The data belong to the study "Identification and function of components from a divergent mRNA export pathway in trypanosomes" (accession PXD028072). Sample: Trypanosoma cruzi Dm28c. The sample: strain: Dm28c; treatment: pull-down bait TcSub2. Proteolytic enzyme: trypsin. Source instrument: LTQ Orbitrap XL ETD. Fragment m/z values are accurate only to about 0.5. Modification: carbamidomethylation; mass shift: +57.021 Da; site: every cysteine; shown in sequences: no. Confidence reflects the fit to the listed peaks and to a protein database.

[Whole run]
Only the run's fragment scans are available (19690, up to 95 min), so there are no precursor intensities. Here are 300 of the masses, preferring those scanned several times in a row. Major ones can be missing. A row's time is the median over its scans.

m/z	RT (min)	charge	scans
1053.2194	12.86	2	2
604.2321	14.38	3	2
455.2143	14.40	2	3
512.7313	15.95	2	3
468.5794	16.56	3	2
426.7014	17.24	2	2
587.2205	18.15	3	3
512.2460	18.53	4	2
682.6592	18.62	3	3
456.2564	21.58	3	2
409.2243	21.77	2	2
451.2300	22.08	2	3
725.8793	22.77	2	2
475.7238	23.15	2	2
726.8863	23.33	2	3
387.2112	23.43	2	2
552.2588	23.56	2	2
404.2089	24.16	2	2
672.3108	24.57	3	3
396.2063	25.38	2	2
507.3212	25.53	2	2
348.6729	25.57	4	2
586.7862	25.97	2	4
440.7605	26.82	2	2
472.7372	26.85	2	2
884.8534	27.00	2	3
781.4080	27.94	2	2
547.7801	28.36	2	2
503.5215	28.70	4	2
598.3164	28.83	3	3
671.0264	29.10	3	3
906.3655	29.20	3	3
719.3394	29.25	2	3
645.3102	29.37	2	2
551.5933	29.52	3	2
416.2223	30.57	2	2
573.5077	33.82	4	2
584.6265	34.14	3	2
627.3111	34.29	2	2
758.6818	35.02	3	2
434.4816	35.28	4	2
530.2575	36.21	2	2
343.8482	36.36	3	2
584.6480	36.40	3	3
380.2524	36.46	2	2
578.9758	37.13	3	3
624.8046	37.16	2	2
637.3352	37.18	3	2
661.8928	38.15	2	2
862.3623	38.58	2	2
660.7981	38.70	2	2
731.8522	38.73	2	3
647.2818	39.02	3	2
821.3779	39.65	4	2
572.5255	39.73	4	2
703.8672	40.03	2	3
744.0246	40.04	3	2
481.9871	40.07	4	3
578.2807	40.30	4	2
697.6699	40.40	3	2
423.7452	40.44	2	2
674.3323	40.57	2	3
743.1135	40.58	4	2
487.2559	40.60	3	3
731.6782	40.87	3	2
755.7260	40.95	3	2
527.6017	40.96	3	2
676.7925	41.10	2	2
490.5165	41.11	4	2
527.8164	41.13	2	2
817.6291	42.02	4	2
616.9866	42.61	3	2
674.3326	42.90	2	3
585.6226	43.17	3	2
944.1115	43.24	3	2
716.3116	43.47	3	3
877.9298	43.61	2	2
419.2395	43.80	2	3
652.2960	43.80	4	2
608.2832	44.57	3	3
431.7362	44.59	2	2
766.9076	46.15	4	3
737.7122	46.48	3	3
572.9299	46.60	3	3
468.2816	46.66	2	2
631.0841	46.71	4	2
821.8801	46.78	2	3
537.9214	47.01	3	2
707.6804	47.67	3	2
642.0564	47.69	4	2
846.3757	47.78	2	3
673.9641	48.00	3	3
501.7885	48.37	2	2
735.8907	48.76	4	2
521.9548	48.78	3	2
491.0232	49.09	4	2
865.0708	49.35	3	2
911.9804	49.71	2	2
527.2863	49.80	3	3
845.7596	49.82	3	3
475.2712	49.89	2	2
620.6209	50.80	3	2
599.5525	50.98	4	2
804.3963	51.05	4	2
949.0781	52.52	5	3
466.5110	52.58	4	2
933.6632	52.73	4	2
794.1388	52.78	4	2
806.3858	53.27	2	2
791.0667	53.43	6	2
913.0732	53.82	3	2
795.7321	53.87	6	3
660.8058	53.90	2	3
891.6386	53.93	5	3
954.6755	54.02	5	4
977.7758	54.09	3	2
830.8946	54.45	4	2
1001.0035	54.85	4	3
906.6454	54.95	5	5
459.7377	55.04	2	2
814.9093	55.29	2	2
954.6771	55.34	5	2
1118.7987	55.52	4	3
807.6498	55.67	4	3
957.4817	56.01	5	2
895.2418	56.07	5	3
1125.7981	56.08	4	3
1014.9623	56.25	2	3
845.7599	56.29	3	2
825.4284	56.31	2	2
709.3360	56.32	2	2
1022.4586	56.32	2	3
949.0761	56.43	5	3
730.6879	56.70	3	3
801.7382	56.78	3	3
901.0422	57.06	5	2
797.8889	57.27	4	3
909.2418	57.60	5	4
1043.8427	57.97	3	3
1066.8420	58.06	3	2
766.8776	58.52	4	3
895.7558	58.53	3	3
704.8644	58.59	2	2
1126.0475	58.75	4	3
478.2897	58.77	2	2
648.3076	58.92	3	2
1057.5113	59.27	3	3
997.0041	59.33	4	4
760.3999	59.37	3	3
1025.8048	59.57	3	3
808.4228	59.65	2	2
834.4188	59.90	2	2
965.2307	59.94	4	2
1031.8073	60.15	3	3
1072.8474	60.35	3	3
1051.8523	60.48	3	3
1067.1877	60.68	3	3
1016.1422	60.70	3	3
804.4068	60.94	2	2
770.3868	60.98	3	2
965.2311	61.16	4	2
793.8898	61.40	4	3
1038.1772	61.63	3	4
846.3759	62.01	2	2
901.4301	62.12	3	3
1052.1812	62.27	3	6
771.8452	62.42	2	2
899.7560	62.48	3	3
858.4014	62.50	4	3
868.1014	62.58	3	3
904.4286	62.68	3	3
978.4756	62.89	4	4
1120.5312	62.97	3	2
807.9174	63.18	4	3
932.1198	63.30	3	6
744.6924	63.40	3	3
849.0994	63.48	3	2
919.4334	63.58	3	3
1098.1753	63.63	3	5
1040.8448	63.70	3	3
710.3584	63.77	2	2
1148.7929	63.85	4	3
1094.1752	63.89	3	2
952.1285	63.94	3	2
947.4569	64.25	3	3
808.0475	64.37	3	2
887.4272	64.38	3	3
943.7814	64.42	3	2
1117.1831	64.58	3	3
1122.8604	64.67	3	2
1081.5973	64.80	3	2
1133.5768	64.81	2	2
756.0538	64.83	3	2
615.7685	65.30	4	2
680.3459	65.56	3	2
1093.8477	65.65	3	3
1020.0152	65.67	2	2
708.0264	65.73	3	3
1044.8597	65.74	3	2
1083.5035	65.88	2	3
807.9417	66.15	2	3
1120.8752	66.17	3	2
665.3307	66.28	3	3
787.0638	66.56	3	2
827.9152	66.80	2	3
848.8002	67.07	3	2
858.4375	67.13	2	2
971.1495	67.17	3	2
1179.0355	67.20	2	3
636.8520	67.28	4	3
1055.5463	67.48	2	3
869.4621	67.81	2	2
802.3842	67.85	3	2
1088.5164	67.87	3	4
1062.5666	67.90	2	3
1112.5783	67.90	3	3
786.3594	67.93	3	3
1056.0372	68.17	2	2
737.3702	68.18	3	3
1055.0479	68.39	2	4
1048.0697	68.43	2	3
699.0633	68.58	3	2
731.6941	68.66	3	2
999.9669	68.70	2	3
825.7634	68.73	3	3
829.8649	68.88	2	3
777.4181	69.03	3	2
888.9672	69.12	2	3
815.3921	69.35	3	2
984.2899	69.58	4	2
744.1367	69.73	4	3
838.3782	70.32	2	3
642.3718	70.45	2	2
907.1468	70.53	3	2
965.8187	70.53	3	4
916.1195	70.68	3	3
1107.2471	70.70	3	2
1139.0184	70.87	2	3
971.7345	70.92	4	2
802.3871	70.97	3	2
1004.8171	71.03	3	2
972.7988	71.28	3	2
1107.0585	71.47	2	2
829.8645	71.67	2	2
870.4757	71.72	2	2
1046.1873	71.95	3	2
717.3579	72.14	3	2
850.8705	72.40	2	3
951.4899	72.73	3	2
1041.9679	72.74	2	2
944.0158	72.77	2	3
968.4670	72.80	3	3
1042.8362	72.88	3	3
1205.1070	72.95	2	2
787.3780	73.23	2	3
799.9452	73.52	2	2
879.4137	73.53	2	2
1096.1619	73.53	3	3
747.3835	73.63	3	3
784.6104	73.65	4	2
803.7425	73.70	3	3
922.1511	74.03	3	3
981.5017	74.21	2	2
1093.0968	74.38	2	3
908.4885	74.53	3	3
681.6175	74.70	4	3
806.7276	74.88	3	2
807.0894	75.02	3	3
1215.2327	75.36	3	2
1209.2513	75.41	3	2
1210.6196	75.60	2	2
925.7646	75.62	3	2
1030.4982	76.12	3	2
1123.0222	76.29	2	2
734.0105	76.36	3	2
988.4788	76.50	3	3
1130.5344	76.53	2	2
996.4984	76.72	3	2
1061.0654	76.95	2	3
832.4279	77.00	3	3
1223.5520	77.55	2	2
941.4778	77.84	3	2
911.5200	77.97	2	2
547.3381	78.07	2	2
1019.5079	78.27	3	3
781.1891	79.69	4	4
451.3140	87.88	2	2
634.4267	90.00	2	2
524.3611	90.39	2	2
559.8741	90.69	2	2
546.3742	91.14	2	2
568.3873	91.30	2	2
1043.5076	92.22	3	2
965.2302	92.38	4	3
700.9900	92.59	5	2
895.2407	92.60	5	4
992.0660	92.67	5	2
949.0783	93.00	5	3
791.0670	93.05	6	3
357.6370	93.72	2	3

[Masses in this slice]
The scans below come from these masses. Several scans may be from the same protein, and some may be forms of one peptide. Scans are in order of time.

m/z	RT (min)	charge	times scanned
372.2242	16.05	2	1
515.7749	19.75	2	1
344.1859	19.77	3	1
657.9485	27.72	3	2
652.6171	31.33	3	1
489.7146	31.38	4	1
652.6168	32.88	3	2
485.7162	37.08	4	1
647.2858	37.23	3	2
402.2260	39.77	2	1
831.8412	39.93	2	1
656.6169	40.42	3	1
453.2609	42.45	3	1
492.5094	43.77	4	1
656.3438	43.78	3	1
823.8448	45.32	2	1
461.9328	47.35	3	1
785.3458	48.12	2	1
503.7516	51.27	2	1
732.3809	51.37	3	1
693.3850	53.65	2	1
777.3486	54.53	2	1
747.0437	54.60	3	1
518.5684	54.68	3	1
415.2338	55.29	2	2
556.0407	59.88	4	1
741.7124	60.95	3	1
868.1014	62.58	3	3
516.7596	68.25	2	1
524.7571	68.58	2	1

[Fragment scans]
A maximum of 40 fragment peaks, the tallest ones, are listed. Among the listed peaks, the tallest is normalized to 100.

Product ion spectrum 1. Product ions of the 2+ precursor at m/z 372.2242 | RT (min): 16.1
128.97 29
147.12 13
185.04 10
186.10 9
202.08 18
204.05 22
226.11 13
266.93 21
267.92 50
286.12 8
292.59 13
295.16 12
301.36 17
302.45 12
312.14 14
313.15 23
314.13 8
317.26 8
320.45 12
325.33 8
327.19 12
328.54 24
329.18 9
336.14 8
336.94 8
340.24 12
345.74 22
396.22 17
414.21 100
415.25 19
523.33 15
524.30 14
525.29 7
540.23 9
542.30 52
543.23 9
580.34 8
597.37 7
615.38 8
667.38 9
Marked peaks: y4 414.21 | y5 542.30 | y1-H2O 128.97 | b3-NH3 313.15 | y2 204.05 | y4 isotope 415.25 | b2 202.08 | b5-NH3 523.33 | b3-H2O 312.14 | y1 147.12 | b2-NH3 185.04 | y5 isotope 543.23 | b5 540.23 | y3 317.26 | b6-NH3 580.34 | b6 597.37
Match: SNKPIGK (0.99)

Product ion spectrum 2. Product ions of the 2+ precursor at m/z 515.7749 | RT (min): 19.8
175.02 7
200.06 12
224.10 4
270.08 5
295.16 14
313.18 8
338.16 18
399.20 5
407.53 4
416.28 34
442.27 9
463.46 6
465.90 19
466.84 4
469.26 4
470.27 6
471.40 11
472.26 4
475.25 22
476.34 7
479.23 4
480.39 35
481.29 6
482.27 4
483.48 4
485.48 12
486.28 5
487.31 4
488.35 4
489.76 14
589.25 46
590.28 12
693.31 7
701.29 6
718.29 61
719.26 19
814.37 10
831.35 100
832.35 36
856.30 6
Marked peaks: y6 831.35 | y5 718.29 | y4 589.25 | y6 isotope 832.35 | y7(2+) 480.39 | y6(2+) 416.28 | y3 475.25 | y5 isotope 719.26 | y2 338.16 | b3-H2O 295.16 | y4 isotope 590.28 | b2 200.06 | y7-H2O(2+) 471.40 | y6-NH3 814.37 | b4 442.27 | b3 313.18 | b6 693.31 | y1 175.02 | y3 isotope 476.34 | y5-NH3 701.29 | b7 856.30
Match: AKLENHYR (0.99)

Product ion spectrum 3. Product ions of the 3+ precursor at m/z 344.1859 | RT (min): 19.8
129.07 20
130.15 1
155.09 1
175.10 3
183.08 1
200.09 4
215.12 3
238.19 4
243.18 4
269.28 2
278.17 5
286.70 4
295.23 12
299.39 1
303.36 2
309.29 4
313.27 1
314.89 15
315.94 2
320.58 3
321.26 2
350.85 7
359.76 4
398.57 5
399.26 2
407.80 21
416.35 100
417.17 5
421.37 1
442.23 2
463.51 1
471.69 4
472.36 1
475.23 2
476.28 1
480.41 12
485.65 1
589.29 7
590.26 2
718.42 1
The same neutral mass as scan 2, at another charge and at about the same time. The peaks in common include scan 2's b2, y1, y3, y4, y6(2+) and y7(2+).
Marked peaks: y6(2+) 416.35 | y7-H2O(3+) or y7-NH3(3+) 314.89 | y7(2+) 480.41 | y4(2+) or b3-H2O 295.23 | y4 589.29 | y5(2+) 359.76 | y3(2+) 238.19 | b2 200.09 | y1 175.10 | y3 475.23 | y4 isotope 590.26
Match: AKLENHYR (0.99)

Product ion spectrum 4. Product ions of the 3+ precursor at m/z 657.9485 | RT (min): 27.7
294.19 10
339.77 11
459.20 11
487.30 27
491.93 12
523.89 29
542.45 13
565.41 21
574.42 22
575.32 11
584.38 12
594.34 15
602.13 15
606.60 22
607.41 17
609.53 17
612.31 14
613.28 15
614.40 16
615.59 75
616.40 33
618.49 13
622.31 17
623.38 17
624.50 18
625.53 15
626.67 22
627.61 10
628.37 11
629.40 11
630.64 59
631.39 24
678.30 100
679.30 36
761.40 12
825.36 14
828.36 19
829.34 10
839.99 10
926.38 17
Marked peaks: y5 678.30 | y5 isotope 679.30 | b8(2+) 523.89 | b9(2+) 574.42 | b9-H2O(2+) 565.41 | y7 926.38 | b5-H2O 623.38 | y6 825.36 | b7(2+) 459.20 | y5(2+) 339.77 | b2 294.19 | y13(2+) 839.99
Match: HRYPSM[+15.9949]EETM[+15.9949]PENYR (0.90)

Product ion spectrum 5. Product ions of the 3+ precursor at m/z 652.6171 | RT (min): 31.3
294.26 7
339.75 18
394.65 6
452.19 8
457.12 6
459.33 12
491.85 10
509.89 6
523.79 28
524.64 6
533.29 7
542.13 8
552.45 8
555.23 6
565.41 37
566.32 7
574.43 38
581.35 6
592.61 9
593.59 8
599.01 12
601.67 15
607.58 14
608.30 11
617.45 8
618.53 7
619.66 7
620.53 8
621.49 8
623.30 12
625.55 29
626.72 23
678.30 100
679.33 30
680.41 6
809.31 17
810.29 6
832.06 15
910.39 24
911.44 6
Compared with scan 4, this peptide measures about 15.99 Da lighter. The peaks in common include scan 4's b2, b8(2+), b9(2+), y5 and y5(2+). Shifted by that mass, divided by the ion's charge: that scan's y6 to 809.31, y7 to 910.39, y13(2+) to 832.06.
Marked peaks: y5 678.30 | b9(2+) 574.43 | b9-H2O(2+) 565.41 | y5 isotope 679.33 | b8(2+) 523.79 | y7 910.39 | y5(2+) 339.75 | y6 809.31 | y13(2+) 832.06 | b5-H2O 623.30 | b7(2+) or b11(3+) 459.33 | y3 452.19 | b2 294.26 | y4 581.35 | b3 457.12 | y6 isotope 810.29 | y7 isotope 911.44 | b6(2+) 394.65
Match: HRYPSM[+15.9949]EETMPENYR (0.99)

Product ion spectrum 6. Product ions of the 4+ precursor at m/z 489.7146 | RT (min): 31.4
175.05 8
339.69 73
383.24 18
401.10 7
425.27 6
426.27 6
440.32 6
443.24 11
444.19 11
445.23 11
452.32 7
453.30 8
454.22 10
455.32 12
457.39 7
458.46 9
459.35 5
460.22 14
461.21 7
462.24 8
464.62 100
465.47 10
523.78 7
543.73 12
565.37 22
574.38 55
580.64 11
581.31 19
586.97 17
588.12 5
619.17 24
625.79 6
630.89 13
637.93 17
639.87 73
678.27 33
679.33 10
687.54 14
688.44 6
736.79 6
The same neutral mass as scan 5, in a different charge state and at about the same time. Shared peaks include that scan's b3, b8(2+), b9(2+), y3, y4, y5 and y5(2+).
Marked peaks: y5(2+) 339.69 | b10(2+) 639.87 | b9(2+) 574.38 | y5 678.27 | b9-H2O(2+) 565.37 | y4 581.31 | b10-H2O(2+) 630.89 | y5 isotope 679.33 | y1 175.05 | b3 457.39 | b8(2+) 523.78 | y3 452.32 | b3-NH3 440.32
Match: HRYPSM[+15.9949]EETMPENYR (0.99)

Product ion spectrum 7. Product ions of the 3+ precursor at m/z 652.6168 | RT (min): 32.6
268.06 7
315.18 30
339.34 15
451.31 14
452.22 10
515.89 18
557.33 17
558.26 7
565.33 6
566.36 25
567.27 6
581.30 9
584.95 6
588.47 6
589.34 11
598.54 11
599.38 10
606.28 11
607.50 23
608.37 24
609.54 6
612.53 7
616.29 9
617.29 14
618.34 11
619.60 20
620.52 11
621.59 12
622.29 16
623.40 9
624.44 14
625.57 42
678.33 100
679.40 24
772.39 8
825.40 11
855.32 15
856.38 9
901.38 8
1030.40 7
Relative to scan 4, the neutral mass is about 16.00 Da lighter. Shared peaks include that scan's y5 and y6. Moved by the same mass, divided by the ion's charge: scan 4's b7(2+) to 451.31, b8(2+) to 515.89, b9(2+) to 566.36.
Marked peaks: y5 678.33 | b9(2+) 566.36 | y5 isotope 679.40 | b8(2+) 515.89 | b9-H2O(2+) 557.33 | b7(2+) 451.31 | y6 825.40 | y4 581.30 | b6 772.39 | b7 901.38 | b8 1030.40
Match: HRYPSMEETM[+15.9949]PENYR (0.99)

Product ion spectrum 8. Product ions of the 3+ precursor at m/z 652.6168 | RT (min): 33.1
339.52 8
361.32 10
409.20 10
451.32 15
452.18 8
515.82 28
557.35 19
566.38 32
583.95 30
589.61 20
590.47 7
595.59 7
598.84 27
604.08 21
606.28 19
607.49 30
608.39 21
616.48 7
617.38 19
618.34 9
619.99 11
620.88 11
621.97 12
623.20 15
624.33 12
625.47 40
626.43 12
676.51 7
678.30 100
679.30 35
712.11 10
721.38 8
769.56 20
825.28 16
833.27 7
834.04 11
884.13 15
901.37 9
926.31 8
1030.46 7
Same precursor as scan 7. Shared peaks include scan 7's b7, b7(2+), b8, b8(2+), b9(2+), y5 and y6.
Marked peaks: y5 678.30 | y5 isotope 679.30 | b9(2+) 566.38 | b8(2+) 515.82 | b9-H2O(2+) 557.35 | y6 825.28 | b7(2+) 451.32 | b7 901.37 | y7 926.31 | b8 1030.46
Match: HRYPSMEETM[+15.9949]PENYR (0.90)

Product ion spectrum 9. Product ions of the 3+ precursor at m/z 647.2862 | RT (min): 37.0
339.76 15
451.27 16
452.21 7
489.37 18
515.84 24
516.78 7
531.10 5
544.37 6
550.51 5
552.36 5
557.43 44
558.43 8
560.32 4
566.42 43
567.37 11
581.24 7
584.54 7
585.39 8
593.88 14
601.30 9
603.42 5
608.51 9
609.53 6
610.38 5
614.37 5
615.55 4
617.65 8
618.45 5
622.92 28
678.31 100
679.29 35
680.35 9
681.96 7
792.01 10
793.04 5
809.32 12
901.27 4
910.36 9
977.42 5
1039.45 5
Compared with scan 7, this peptide measures about 15.99 Da lighter. Recurring here: that scan's b7, b7(2+), b8(2+), b9(2+), y4 and y5. Shifted by that mass: that scan's y6 to 809.32.
Marked peaks: y5 678.31 | b9-H2O(2+) 557.43 | b9(2+) 566.42 | y5 isotope 679.29 | b10-H2O(2+) 622.92 | b8(2+) 515.84 | b7(2+) 451.27 | y5(2+) 339.76 | y6 809.32 | y7 910.36 | y4 581.24 | y8 1039.45 | b7 901.27
Match: HRYPSMEETMPENYR (0.99)

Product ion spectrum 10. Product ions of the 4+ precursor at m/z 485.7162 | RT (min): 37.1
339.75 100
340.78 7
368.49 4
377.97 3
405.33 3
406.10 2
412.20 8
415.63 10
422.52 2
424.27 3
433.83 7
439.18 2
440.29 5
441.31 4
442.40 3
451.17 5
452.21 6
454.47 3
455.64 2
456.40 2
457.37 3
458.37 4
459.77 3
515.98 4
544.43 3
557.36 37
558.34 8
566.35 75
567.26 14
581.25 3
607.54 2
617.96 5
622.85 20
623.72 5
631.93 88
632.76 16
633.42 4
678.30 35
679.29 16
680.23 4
The same neutral mass as scan 9, at another charge and at about the same time. Shared peaks include scan 9's b9(2+), y4, y5 and y5(2+).
Marked peaks: y5(2+) 339.75 | b10(2+) 631.93 | b9(2+) 566.35 | b9-H2O(2+) 557.36 | y5 678.30 | b10-H2O(2+) 622.85 | y5 isotope 679.29 | y3 452.21 | b3 457.37 | y4 581.25
Match: HRYPSMEETMPENYR (0.99)

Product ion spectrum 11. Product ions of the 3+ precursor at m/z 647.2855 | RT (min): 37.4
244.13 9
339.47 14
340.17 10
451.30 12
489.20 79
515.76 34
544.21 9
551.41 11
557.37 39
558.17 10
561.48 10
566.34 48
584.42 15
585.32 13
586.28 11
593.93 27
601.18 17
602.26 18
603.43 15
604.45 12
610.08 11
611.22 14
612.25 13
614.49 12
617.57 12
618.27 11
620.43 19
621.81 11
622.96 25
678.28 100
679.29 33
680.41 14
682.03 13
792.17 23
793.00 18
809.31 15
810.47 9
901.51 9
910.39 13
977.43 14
The same precursor as scan 9 and at about the same time. The peaks in common include that scan's b7, b7(2+), b8(2+), b9(2+), y5, y6 and y7.
Marked peaks: y5 678.28 | b9(2+) 566.34 | b9-H2O(2+) 557.37 | b8(2+) 515.76 | y5 isotope 679.29 | b10-H2O(2+) 622.96 | y6 809.31 | y7 910.39 | b7(2+) 451.30 | b7 901.51 | y6 isotope 810.47
Match: HRYPSMEETMPENYR (0.90)

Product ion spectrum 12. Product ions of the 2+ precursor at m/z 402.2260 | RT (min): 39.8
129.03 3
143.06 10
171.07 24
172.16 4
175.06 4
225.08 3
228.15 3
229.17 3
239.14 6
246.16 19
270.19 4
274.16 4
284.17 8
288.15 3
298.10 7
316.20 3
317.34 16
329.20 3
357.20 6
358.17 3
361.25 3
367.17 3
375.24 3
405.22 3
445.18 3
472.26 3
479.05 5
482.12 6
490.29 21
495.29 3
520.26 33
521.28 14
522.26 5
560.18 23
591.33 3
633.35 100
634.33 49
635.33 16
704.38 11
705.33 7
Marked peaks: y5 633.35 | y5 isotope 634.33 | y4 520.26 | b2 171.07 | y5(2+) 317.34 | y4 isotope 521.28 | y6 704.38 | a2 143.06 | b3 284.17 | y2 274.16 | y1 175.06 | y3 405.22
Match: VAIDMVR (0.99)

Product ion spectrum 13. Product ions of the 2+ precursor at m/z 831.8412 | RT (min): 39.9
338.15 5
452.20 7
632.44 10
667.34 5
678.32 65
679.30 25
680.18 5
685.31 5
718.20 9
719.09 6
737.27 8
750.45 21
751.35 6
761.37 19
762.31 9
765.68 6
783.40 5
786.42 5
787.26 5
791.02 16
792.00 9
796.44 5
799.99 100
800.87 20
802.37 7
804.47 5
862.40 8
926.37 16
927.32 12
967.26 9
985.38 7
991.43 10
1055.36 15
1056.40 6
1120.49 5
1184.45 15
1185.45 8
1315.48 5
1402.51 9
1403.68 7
Against scan 8, the neutral mass is about 293.16 Da lighter. Shared peaks include scan 8's y5 and y7. Shifted by that mass: scan 8's b8 to 737.27 (b6 here).
Marked peaks: y5 678.32 | y5 isotope 679.30 | y12(2+) 750.45 | y7 926.37 | y9 1184.45 | y8 1055.36 | y7 isotope 927.32 | y11 1402.51 | b8-H2O 967.26 | b6 737.27 | y9 isotope 1185.45 | y11 isotope 1403.68 | b8 985.38 | y3 452.20 | y8 isotope 1056.40 | y2 338.15 | y10 1315.48
Match: YPSMEETM[+15.9949]PENYR (0.99)

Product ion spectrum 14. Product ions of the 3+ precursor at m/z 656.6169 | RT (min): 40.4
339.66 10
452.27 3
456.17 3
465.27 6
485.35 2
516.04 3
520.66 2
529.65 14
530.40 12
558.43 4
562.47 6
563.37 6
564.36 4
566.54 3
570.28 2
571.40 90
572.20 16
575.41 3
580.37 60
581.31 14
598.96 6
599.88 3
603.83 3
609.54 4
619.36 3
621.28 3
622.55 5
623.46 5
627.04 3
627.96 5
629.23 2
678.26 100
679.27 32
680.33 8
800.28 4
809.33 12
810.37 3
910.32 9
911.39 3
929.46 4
Compared with scan 9, this peptide measures about 27.99 Da heavier. Recurring here: that scan's y5, y5(2+), y6 and y7. Moved by the same mass, divided by the ion's charge: that scan's b7 to 929.46, b7(2+) to 465.27, b8(2+) to 529.65, b9(2+) to 580.37.
Marked peaks: y5 678.26 | b9-H2O(2+) 571.40 | b9(2+) 580.37 | y5 isotope 679.27 | b8(2+) 529.65 | y6 809.33 | y5(2+) 339.66 | y7 910.32 | b7(2+) 465.27 | b7 929.46 | b6 800.28 | y3 452.27 | y6 isotope 810.37
Match: [+27.9949]-HRYPSMEETMPENYR (0.65) / HRYPS[+27.9949]MEETMPENYR (0.20)
Same sequence; the site is what is uncertain.

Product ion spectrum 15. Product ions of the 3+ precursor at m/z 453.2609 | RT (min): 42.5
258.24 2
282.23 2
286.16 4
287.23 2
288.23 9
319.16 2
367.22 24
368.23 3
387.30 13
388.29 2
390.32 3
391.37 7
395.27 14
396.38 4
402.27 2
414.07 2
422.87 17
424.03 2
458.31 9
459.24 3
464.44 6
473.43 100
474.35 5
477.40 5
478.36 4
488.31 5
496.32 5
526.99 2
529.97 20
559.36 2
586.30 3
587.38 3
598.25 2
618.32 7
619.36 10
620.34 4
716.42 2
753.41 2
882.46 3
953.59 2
Marked peaks: y8(2+) 473.43 | y9(2+) 529.97 | y7(2+) 422.87 | b4-H2O 395.27 | y3 387.30 | y2 288.23 | y4 458.31 | b5-H2O 496.32 | b4-H2O isotope 396.38 | y10(2+) 586.30 | b8-H2O 882.46 | y4 isotope 459.24 | b7-H2O 753.41 | b9-H2O 953.59 | y3 isotope 388.29 | y6 716.42
Match: EGLITKEEAVLR (0.99)

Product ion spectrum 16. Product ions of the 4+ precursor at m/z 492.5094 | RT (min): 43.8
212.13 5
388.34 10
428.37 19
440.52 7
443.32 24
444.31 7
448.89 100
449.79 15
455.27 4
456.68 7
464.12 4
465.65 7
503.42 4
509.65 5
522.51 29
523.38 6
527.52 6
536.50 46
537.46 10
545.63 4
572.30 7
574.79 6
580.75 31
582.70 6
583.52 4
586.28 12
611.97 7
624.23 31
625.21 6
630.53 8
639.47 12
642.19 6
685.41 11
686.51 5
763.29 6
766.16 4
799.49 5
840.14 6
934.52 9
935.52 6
Marked peaks: y9(2+) 448.89 | b9(2+) 536.50 | y17(3+) 624.23 | y5 443.32 | b11(3+) 428.37 | y16(3+) 586.28 | y12(2+) 639.47 | y7 685.41 | b8 934.52 | y12-H2O(2+) 630.53 | y6 572.30 | y5 isotope 444.31 | b15(2+) 840.14 | y8 799.49 | y7 isotope 686.51
Match: PLQVDHLMHPNIEPGAAK (0.99)

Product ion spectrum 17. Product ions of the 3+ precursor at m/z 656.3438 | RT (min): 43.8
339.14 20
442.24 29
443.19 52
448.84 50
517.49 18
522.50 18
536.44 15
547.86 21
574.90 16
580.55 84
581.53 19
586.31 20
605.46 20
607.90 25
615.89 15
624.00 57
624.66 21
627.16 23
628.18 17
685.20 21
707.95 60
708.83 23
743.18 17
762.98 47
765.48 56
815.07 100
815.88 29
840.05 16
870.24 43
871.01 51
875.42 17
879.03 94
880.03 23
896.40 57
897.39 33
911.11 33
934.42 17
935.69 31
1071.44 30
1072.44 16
The same neutral mass as scan 16, at another charge and at about the same time. Shared peaks include scan 16's b8, b9(2+), b15(2+), y5, y7, y9(2+), y16(3+) and y17(3+).
Marked peaks: y15(2+) 815.07 | y16(2+) 879.03 | y13(2+) 707.95 | y17(3+) 624.00 | y9 896.40 | y14(2+) 765.48 | y5 443.19 | y9(2+) 448.84 | b13(2+) 762.98 | y9 isotope 897.39 | b17(2+) 911.11 | y17(2+) 935.69 | b9 1071.44 | b17(3+) 607.90 | y7 685.20 | b3 339.14 | y16(3+) 586.31 | y10(2+) 517.49 | b8 934.42 | b16(2+) 875.42 | b15(2+) 840.05 | b9 isotope 1072.44 | b9(2+) 536.44
Match: PLQVDHLMHPNIEPGAAK (0.99)

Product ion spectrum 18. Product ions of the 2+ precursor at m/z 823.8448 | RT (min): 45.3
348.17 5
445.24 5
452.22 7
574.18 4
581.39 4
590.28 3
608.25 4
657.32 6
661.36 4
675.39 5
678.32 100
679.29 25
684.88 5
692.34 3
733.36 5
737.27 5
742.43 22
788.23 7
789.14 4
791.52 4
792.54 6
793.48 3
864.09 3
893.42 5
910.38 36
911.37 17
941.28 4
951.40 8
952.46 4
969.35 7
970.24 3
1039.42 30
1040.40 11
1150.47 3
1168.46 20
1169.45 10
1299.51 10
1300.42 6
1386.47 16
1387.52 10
Compared with scan 13, the neutral mass is about 15.99 Da lighter. Shared peaks include that scan's b6, y3 and y5. Moved by the same mass: that scan's b8 to 969.35, y7 to 910.38, y8 to 1039.42, y9 to 1168.46, y10 to 1299.51.
Marked peaks: y5 678.32 | y7 910.38 | y8 1039.42 | y5 isotope 679.29 | y12(2+) 742.43 | y9 1168.46 | y7 isotope 911.37 | y11 1386.47 | y8 isotope 1040.40 | y9 isotope 1169.45 | y11 isotope 1387.52 | y10 1299.51 | b8-H2O 951.40 | y3 452.22 | b8 969.35 | y10 isotope 1300.42 | b6 737.27 | y11-H2O(2+) 684.88 | y12-H2O(2+) 733.36 | y7-NH3 893.42 | b3 348.17 | b8-H2O isotope 952.46 | y5-NH3 661.36 | b5 608.25 | a8 941.28 | y4 581.39 | y9-H2O 1150.47 | b5-H2O 590.28 | b8 isotope 970.24
Match: YPSMEETMPENYR (0.99)

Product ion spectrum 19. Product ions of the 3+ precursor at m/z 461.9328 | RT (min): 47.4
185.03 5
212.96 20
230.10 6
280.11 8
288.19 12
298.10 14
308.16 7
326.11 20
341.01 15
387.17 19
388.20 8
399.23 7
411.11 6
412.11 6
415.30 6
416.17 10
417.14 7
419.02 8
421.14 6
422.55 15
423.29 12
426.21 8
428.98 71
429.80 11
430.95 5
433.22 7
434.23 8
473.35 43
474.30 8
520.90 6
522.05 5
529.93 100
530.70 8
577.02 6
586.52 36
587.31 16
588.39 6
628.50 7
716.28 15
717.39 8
Against scan 15, the neutral mass is about 26.02 Da heavier. Shared peaks include scan 15's y2, y3, y6, y7(2+), y8(2+), y9(2+) and y10(2+).
Marked peaks: y9(2+) 529.93 | y8(2+) 473.35 | y10(2+) 586.52 | b3 326.11 | b2 212.96 | y3 387.17 | y5 587.31 | y7(2+) 422.55 | y6 716.28 | a3 298.10 | y2 288.19 | y6 isotope 717.39 | b7(2+) 399.23 | b3-H2O 308.16 | b4-H2O 421.14 | y5 isotope 588.39 | a2 185.03
Match: [+26.0157]-EGLITKEEAVLR (0.75)

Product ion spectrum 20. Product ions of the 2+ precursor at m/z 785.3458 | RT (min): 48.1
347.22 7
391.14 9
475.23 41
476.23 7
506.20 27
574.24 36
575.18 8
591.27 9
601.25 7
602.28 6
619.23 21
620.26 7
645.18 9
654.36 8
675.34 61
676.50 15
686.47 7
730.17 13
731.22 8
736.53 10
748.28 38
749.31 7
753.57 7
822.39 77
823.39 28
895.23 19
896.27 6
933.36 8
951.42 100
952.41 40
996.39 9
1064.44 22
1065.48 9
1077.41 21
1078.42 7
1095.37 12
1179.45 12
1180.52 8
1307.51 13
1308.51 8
Marked peaks: y8 951.42 | y7 822.39 | y6 675.34 | y4 475.23 | y8 isotope 952.41 | b6 748.28 | y5 574.24 | y7 isotope 823.39 | b4 506.20 | y9 1064.44 | b5 619.23 | b9-H2O 1077.41 | b7 895.23 | y6 isotope 676.50 | b6-H2O 730.17 | y11 1307.51 | y10 1179.45 | b9 1095.37 | y9 isotope 1065.48 | b3 391.14 | a5 591.27 | b8 996.39 | y5 isotope 575.18 | y8-H2O 933.36 | y10 isotope 1180.52 | y11(2+) 654.36 | y11 isotope 1308.51 | y3 347.22 | b5 isotope 620.26 | b6 isotope 749.31 | b5-H2O 601.25 | b7 isotope 896.27
Match: DM[+15.9949]QDIEFTVQDGR (0.99)

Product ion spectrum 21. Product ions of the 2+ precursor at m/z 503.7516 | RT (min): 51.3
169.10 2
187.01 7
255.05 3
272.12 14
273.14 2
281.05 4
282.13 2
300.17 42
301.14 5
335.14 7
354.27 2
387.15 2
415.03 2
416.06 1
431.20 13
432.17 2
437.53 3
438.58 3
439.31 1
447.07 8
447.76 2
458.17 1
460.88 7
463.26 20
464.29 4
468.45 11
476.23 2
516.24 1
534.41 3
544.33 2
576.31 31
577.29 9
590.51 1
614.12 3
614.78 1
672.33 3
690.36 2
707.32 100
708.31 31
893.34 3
Marked peaks: y5 707.32 | b2 300.17 | y4 576.31 | y5 isotope 708.31 | y3 463.26 | a2 272.12 | b3 431.20 | y4 isotope 577.29 | y6(2+) 447.07 | y2 335.14 | y3 isotope 464.29 | y6 893.34 | b5 672.33 | b4 544.33 | b3 isotope 432.17
Match: LWMLQCR (0.99)

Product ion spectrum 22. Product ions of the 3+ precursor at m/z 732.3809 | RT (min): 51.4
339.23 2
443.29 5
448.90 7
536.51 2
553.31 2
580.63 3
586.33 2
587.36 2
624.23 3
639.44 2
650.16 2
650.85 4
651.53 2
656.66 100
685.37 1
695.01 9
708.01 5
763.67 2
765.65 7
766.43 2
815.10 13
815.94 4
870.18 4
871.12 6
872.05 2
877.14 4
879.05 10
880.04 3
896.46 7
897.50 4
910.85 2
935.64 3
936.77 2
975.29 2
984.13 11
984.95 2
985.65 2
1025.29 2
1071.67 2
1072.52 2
Against scan 17, the neutral mass is about 228.11 Da heavier. The peaks in common include scan 17's y5, y9, y9(2+), y13(2+), y14(2+), y15(2+), y16(2+) and y17(2+). Moved by the same mass, divided by the ion's charge: that scan's b13(2+) to 877.14 (b15(2+) here), b17(2+) to 1025.29 (b19(2+) here).
Marked peaks: y18(3+) 656.66 | y15(2+) 815.10 | y18(2+) 984.13 | y16(2+) 879.05 | y19(3+) 695.01 | y9(2+) 448.90 | y9 896.46 | y14(2+) 765.65 | y5 443.29 | y13(2+) 708.01 | y9 isotope 897.50 | b15(2+) 877.14 | y17(2+) 935.64 | b19(2+) 1025.29
Match: IDPLQVDHLMHPNIEPGAAK (0.99)

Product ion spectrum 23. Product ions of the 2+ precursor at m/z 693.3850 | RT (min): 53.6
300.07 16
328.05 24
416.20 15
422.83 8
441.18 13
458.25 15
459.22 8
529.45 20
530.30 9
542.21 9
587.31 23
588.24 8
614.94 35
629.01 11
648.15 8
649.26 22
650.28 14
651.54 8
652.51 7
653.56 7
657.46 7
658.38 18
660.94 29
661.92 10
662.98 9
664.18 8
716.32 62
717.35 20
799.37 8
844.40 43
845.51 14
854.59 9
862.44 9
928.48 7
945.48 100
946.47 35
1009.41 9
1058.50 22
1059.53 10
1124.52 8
Against scan 15, the neutral mass is about 27.99 Da heavier. Recurring here: that scan's y4, y6 and y7(2+).
Marked peaks: y8 945.48 | y6 716.32 | y7 844.40 | y11(2+) 614.94 | y8 isotope 946.47 | b3 328.05 | y5 587.31 | y9 1058.50 | y6 isotope 717.35 | a3 300.07 | y4 458.25 | y7 isotope 845.51 | b4 441.18 | y9 isotope 1059.53 | b5 542.21 | y5 isotope 588.24 | y7(2+) 422.83 | b7 799.37
Match: [+27.9949]-EGLITKEEAVLR (0.85)

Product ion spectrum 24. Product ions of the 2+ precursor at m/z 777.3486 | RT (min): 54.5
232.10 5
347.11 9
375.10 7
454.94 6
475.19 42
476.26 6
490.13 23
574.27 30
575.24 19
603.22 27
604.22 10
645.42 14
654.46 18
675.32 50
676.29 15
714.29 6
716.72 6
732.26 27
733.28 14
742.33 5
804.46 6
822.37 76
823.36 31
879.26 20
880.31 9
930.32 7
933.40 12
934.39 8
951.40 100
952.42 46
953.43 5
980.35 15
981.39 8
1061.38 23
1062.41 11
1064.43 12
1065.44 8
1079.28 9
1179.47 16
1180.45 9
Against scan 20, the neutral mass is about 15.99 Da lighter. Recurring here: that scan's y4, y5, y6, y7, y8, y9, y10 and y11(2+). Moved by the same mass: that scan's b3 to 375.10, b4 to 490.13, b5 to 603.22, b6 to 732.26, b7 to 879.26.
Marked peaks: y8 951.40 | y7 822.37 | y6 675.32 | y8 isotope 952.42 | y4 475.19 | y7 isotope 823.36 | y5 574.27 | b6 732.26 | b5 603.22 | b9-H2O 1061.38 | b4 490.13 | b7 879.26 | y11(2+) 654.46 | y10 1179.47 | b8 980.35 | y6 isotope 676.29 | b6 isotope 733.28 | y11-H2O(2+) 645.42 | y8-H2O 933.40 | y9 1064.43 | b5 isotope 604.22 | y10 isotope 1180.45 | b7 isotope 880.31 | y3 or a3 347.11 | y9 isotope 1065.44 | b8 isotope 981.39 | b3 375.10 | y7-H2O 804.46 | b6-H2O 714.29 | y2 232.10
Match: DMQDIEFTVQDGR (0.99)

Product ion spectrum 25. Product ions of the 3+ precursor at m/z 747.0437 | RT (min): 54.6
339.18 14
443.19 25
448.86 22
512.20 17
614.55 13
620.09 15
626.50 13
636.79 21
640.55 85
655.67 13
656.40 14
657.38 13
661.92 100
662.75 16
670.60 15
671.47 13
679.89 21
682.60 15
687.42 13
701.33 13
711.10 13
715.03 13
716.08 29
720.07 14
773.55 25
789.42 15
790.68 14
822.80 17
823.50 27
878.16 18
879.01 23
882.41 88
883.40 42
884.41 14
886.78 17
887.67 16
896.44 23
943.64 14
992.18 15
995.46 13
Marked peaks: y18(3+) 661.92 | y13(2+) 716.08 | y14(2+) 773.55 | y5 443.19 | y9 896.44 | y9(2+) or b11(3+) 448.86 | y15(2+) 822.80 | y18(2+) 992.18 | y17(2+) 943.64
Match: [+27.9949]-IDPLQVDHLM[+15.9949]HPNIEPGAAK (0.35)

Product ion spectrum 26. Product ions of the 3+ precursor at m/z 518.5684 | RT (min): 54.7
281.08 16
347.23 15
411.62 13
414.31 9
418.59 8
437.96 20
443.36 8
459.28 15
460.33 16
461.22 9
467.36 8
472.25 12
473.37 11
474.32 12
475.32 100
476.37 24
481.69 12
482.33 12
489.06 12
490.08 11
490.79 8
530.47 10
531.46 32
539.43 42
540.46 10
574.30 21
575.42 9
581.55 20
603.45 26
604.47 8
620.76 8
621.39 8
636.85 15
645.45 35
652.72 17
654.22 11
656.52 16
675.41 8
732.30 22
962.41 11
Same neutral mass as scan 24, at another charge and at about the same time. Recurring here: that scan's b6, y4, y5, y6 and y11(2+).
Marked peaks: y4 475.32 | y11-H2O(2+) 645.45 | b9-H2O(2+) 531.46 | b6 732.30 | y5 574.30 | y3 347.23 | y7(2+) 411.62 | b4-H2O 472.25 | b8-H2O(2+) 481.69 | b8-H2O 962.41 | y11(2+) 654.22 | y5 isotope 575.42 | y8-H2O(2+) 467.36 | b8(2+) 490.79 | y6 675.41
Match: DMQDIEFTVQDGR (0.99)

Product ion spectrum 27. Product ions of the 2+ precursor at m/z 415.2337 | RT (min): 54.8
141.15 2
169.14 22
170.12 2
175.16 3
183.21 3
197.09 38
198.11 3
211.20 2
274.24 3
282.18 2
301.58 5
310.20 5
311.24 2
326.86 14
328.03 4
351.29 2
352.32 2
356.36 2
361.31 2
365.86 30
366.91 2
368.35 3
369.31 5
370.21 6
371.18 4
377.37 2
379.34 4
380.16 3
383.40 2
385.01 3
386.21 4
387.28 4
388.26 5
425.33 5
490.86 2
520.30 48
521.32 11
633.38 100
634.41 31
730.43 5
Against scan 12, this peptide measures about 26.02 Da heavier. Shared peaks include that scan's y1, y2, y4 and y5. Shifted by that mass: scan 12's b2 to 197.09, b3 to 310.20.
Marked peaks: y5 633.38 | y4 520.30 | b2 197.09 | y5 isotope 634.41 | a2 169.14 | y4 isotope 521.32 | y3-NH3 388.26 | b4 425.33 | b3 310.20 | y3-H2O 387.28 | y2 274.24 | y1 175.16
Match: [+26.0157]-VAIDMVR (0.50)

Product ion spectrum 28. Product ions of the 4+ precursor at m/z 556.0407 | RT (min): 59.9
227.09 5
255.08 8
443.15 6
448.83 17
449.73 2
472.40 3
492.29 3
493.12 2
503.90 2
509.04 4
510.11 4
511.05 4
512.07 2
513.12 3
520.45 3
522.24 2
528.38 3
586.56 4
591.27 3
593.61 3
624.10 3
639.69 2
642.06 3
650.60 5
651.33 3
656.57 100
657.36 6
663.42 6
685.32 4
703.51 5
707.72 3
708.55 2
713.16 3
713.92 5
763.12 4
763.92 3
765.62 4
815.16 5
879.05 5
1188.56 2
Relative to scan 22, the neutral mass is about 26.01 Da heavier. Recurring here: that scan's y5, y9(2+), y13(2+), y14(2+), y16(2+) and y18(3+).
Marked peaks: y18(3+) 656.57 | y9(2+) 448.83 | b2 255.08 | y5 443.15 | b11(2+) 663.42 | y16(2+) 879.05 | a2 227.09 | y7 685.32 | y14(2+) 765.62 | y13(2+) 707.72 | b10 1188.56
Match: [+26.0157]-IDPLQVDHLMHPNIEPGAAK (0.80)

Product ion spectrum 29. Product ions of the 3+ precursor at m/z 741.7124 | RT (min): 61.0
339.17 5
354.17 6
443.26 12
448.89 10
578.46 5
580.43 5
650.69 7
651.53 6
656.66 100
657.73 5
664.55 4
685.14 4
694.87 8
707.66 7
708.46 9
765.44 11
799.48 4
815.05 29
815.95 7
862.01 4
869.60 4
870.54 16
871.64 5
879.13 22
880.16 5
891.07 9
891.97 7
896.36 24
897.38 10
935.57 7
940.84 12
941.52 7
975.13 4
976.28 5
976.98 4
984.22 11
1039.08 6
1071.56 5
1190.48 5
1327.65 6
Compared with scan 22, this peptide measures about 27.99 Da heavier. Recurring here: scan 22's y9, y9(2+), y14(2+), y15(2+), y16(2+), y17(2+), y18(2+) and y18(3+). Moved by the same mass, divided by the ion's charge: that scan's b15(2+) to 891.07, b19(2+) to 1039.08.
Marked peaks: y18(3+) 656.66 | y15(2+) 815.05 | y9 896.36 | y16(2+) 879.13 | y5 443.26 | y18(2+) 984.22 | y14(2+) 765.44 | y9 isotope 897.38 | y9(2+) 448.89 | b15(2+) 891.07 | y17(2+) 935.57 | b11 1327.65 | b3 354.17 | b19(2+) 1039.08 | b10 1190.48 | b11(2+) 664.55 | y18-H2O(2+) 975.13 | y8 799.48
Match: [+27.9949]-IDPLQVDHLMHPNIEPGAAK (0.85)

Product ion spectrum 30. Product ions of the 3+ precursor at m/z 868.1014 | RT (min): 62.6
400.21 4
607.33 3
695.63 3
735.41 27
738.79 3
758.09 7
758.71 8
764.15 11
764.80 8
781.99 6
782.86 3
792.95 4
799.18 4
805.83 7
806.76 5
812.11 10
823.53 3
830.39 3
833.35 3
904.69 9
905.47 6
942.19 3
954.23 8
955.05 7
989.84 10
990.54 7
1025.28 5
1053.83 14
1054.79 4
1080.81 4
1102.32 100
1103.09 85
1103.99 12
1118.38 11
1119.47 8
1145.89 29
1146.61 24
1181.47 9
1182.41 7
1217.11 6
Marked peaks: y21(2+) 1102.32 | y22(2+) 1145.89 | y21(3+) 735.41 | y20(2+) 1053.83 | y18(2+) 989.84 | y14(2+) or b18-H2O(2+) 812.11 | y23(2+) 1181.47 | y16(2+) 904.69 | y17(2+) 954.23 | y19(2+) 1025.28 | b5 400.21 | y7-NH3 830.39 | b8-H2O 607.33
Match: GLAASPGAAVGQIVFDADS[+27.9949]AKEWSAR (0.20) / GLAASPGAAVGQIVFDADSAKEWS[+27.9949]AR (0.10)
Same sequence; the site is what is uncertain.

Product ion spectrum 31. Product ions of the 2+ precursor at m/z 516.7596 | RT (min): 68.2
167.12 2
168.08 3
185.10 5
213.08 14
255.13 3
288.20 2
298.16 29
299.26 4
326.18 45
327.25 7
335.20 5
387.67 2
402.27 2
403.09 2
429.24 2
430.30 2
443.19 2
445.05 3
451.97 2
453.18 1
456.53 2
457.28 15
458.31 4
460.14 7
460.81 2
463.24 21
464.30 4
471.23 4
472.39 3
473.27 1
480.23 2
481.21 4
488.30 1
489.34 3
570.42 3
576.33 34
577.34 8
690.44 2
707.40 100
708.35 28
Compared with scan 21, the neutral mass is about 26.02 Da heavier. Shared peaks include scan 21's y2, y3, y4 and y5. Moved by the same mass: scan 21's b2 to 326.18, b3 to 457.28, b4 to 570.42.
Marked peaks: y5 707.40 | b2 326.18 | y4 576.33 | a2 298.16 | y5 isotope 708.35 | y3 463.24 | b3 457.28 | y4 isotope 577.34 | y2 335.20 | b3 isotope 458.31 | y3 isotope 464.30 | b4 570.42 | y5-NH3 690.44
Match: [+26.0157]-LWMLQCR (0.65)

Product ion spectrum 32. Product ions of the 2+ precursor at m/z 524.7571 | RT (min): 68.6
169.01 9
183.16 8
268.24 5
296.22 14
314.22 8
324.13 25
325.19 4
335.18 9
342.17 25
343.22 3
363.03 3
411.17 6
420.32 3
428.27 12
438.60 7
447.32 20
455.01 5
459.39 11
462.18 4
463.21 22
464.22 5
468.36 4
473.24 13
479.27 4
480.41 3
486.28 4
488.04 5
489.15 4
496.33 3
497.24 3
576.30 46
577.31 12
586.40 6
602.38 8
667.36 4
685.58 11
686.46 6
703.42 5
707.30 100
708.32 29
Compared with scan 21, the neutral mass is about 42.01 Da heavier. The peaks in common include scan 21's y2, y3, y4, y5 and y6(2+). Moved by the same mass: scan 21's b2 to 342.17, b3 to 473.24, b4 to 586.40.
Marked peaks: y5 707.30 | y4 576.30 | y5 isotope 708.32 | b2 342.17 | b2-H2O 324.13 | y3 463.21 | y6(2+) 447.32 | b3 473.24 | y4 isotope 577.31 | y2 335.18 | a2 314.22 | b4 586.40 | y3 isotope 464.22
Match: [+42.0106]-LWMLQCR (0.75)

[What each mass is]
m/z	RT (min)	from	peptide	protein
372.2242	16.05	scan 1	SNKPIGK	ppdk2
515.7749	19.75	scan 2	AKLENHYR	ppdk2
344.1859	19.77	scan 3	AKLENHYR	ppdk2
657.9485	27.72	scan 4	HRYPSM[+15.9949]EETM[+15.9949]PENYR	ppdk2
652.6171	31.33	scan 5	HRYPSM[+15.9949]EETMPENYR	ppdk2
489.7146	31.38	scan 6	HRYPSM[+15.9949]EETMPENYR	ppdk2
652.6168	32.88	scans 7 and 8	HRYPSMEETM[+15.9949]PENYR	ppdk2
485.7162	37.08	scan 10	HRYPSMEETMPENYR	ppdk2
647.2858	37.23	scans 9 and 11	HRYPSMEETMPENYR	ppdk2
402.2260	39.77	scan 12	VAIDMVR	ppdk2
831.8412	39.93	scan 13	YPSMEETM[+15.9949]PENYR	ppdk2
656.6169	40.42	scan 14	[+27.9949]-HRYPSMEETMPENYR (site uncertain)	ppdk2
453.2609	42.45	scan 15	EGLITKEEAVLR	ppdk2
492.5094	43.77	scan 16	PLQVDHLMHPNIEPGAAK	ppdk2
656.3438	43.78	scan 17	PLQVDHLMHPNIEPGAAK	ppdk2
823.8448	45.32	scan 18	YPSMEETMPENYR	ppdk2
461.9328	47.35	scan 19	[+26.0157]-EGLITKEEAVLR (uncertain)	ppdk2, if the peptide is right
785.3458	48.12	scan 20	DM[+15.9949]QDIEFTVQDGR	ppdk2
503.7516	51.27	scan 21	LWMLQCR	ppdk2
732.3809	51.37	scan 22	IDPLQVDHLMHPNIEPGAAK	ppdk2
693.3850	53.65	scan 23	[+27.9949]-EGLITKEEAVLR	ppdk2
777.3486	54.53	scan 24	DMQDIEFTVQDGR	ppdk2
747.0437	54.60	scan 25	[+27.9949]-IDPLQVDHLM[+15.9949]HPNIEPGAAK (only a guess)	ppdk2, if the peptide is right
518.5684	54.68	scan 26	DMQDIEFTVQDGR	ppdk2
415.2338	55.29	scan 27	[+26.0157]-VAIDMVR (uncertain)	ppdk2, if the peptide is right
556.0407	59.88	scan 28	[+26.0157]-IDPLQVDHLMHPNIEPGAAK (uncertain)	ppdk2, if the peptide is right
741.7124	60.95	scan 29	[+27.9949]-IDPLQVDHLMHPNIEPGAAK	ppdk2
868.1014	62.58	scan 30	GLAASPGAAVGQIVFDADS[+27.9949]AKEWSAR (only a guess)	ppdk2, if the peptide is right
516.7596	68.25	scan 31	[+26.0157]-LWMLQCR (uncertain)	ppdk2, if the peptide is right
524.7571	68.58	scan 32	[+42.0106]-LWMLQCR (uncertain)	ppdk2, if the peptide is right

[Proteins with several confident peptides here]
- Scans 1, 2, 3, 4, 5, 6, 7, 8, 9, 10, 11, 12, 13, 14, 15, 16, 17, 18, 20, 21, 22, 23, 24, 26 and 29: 10 peptides of Pyruvate, phosphate dikinase (ppdk2, Q9GN79). These scans cover residues 317-331, 338-365 and 377-422 of its 913 residues. Scans 19, 25, 27, 28, 30, 31 and 32 may belong here too.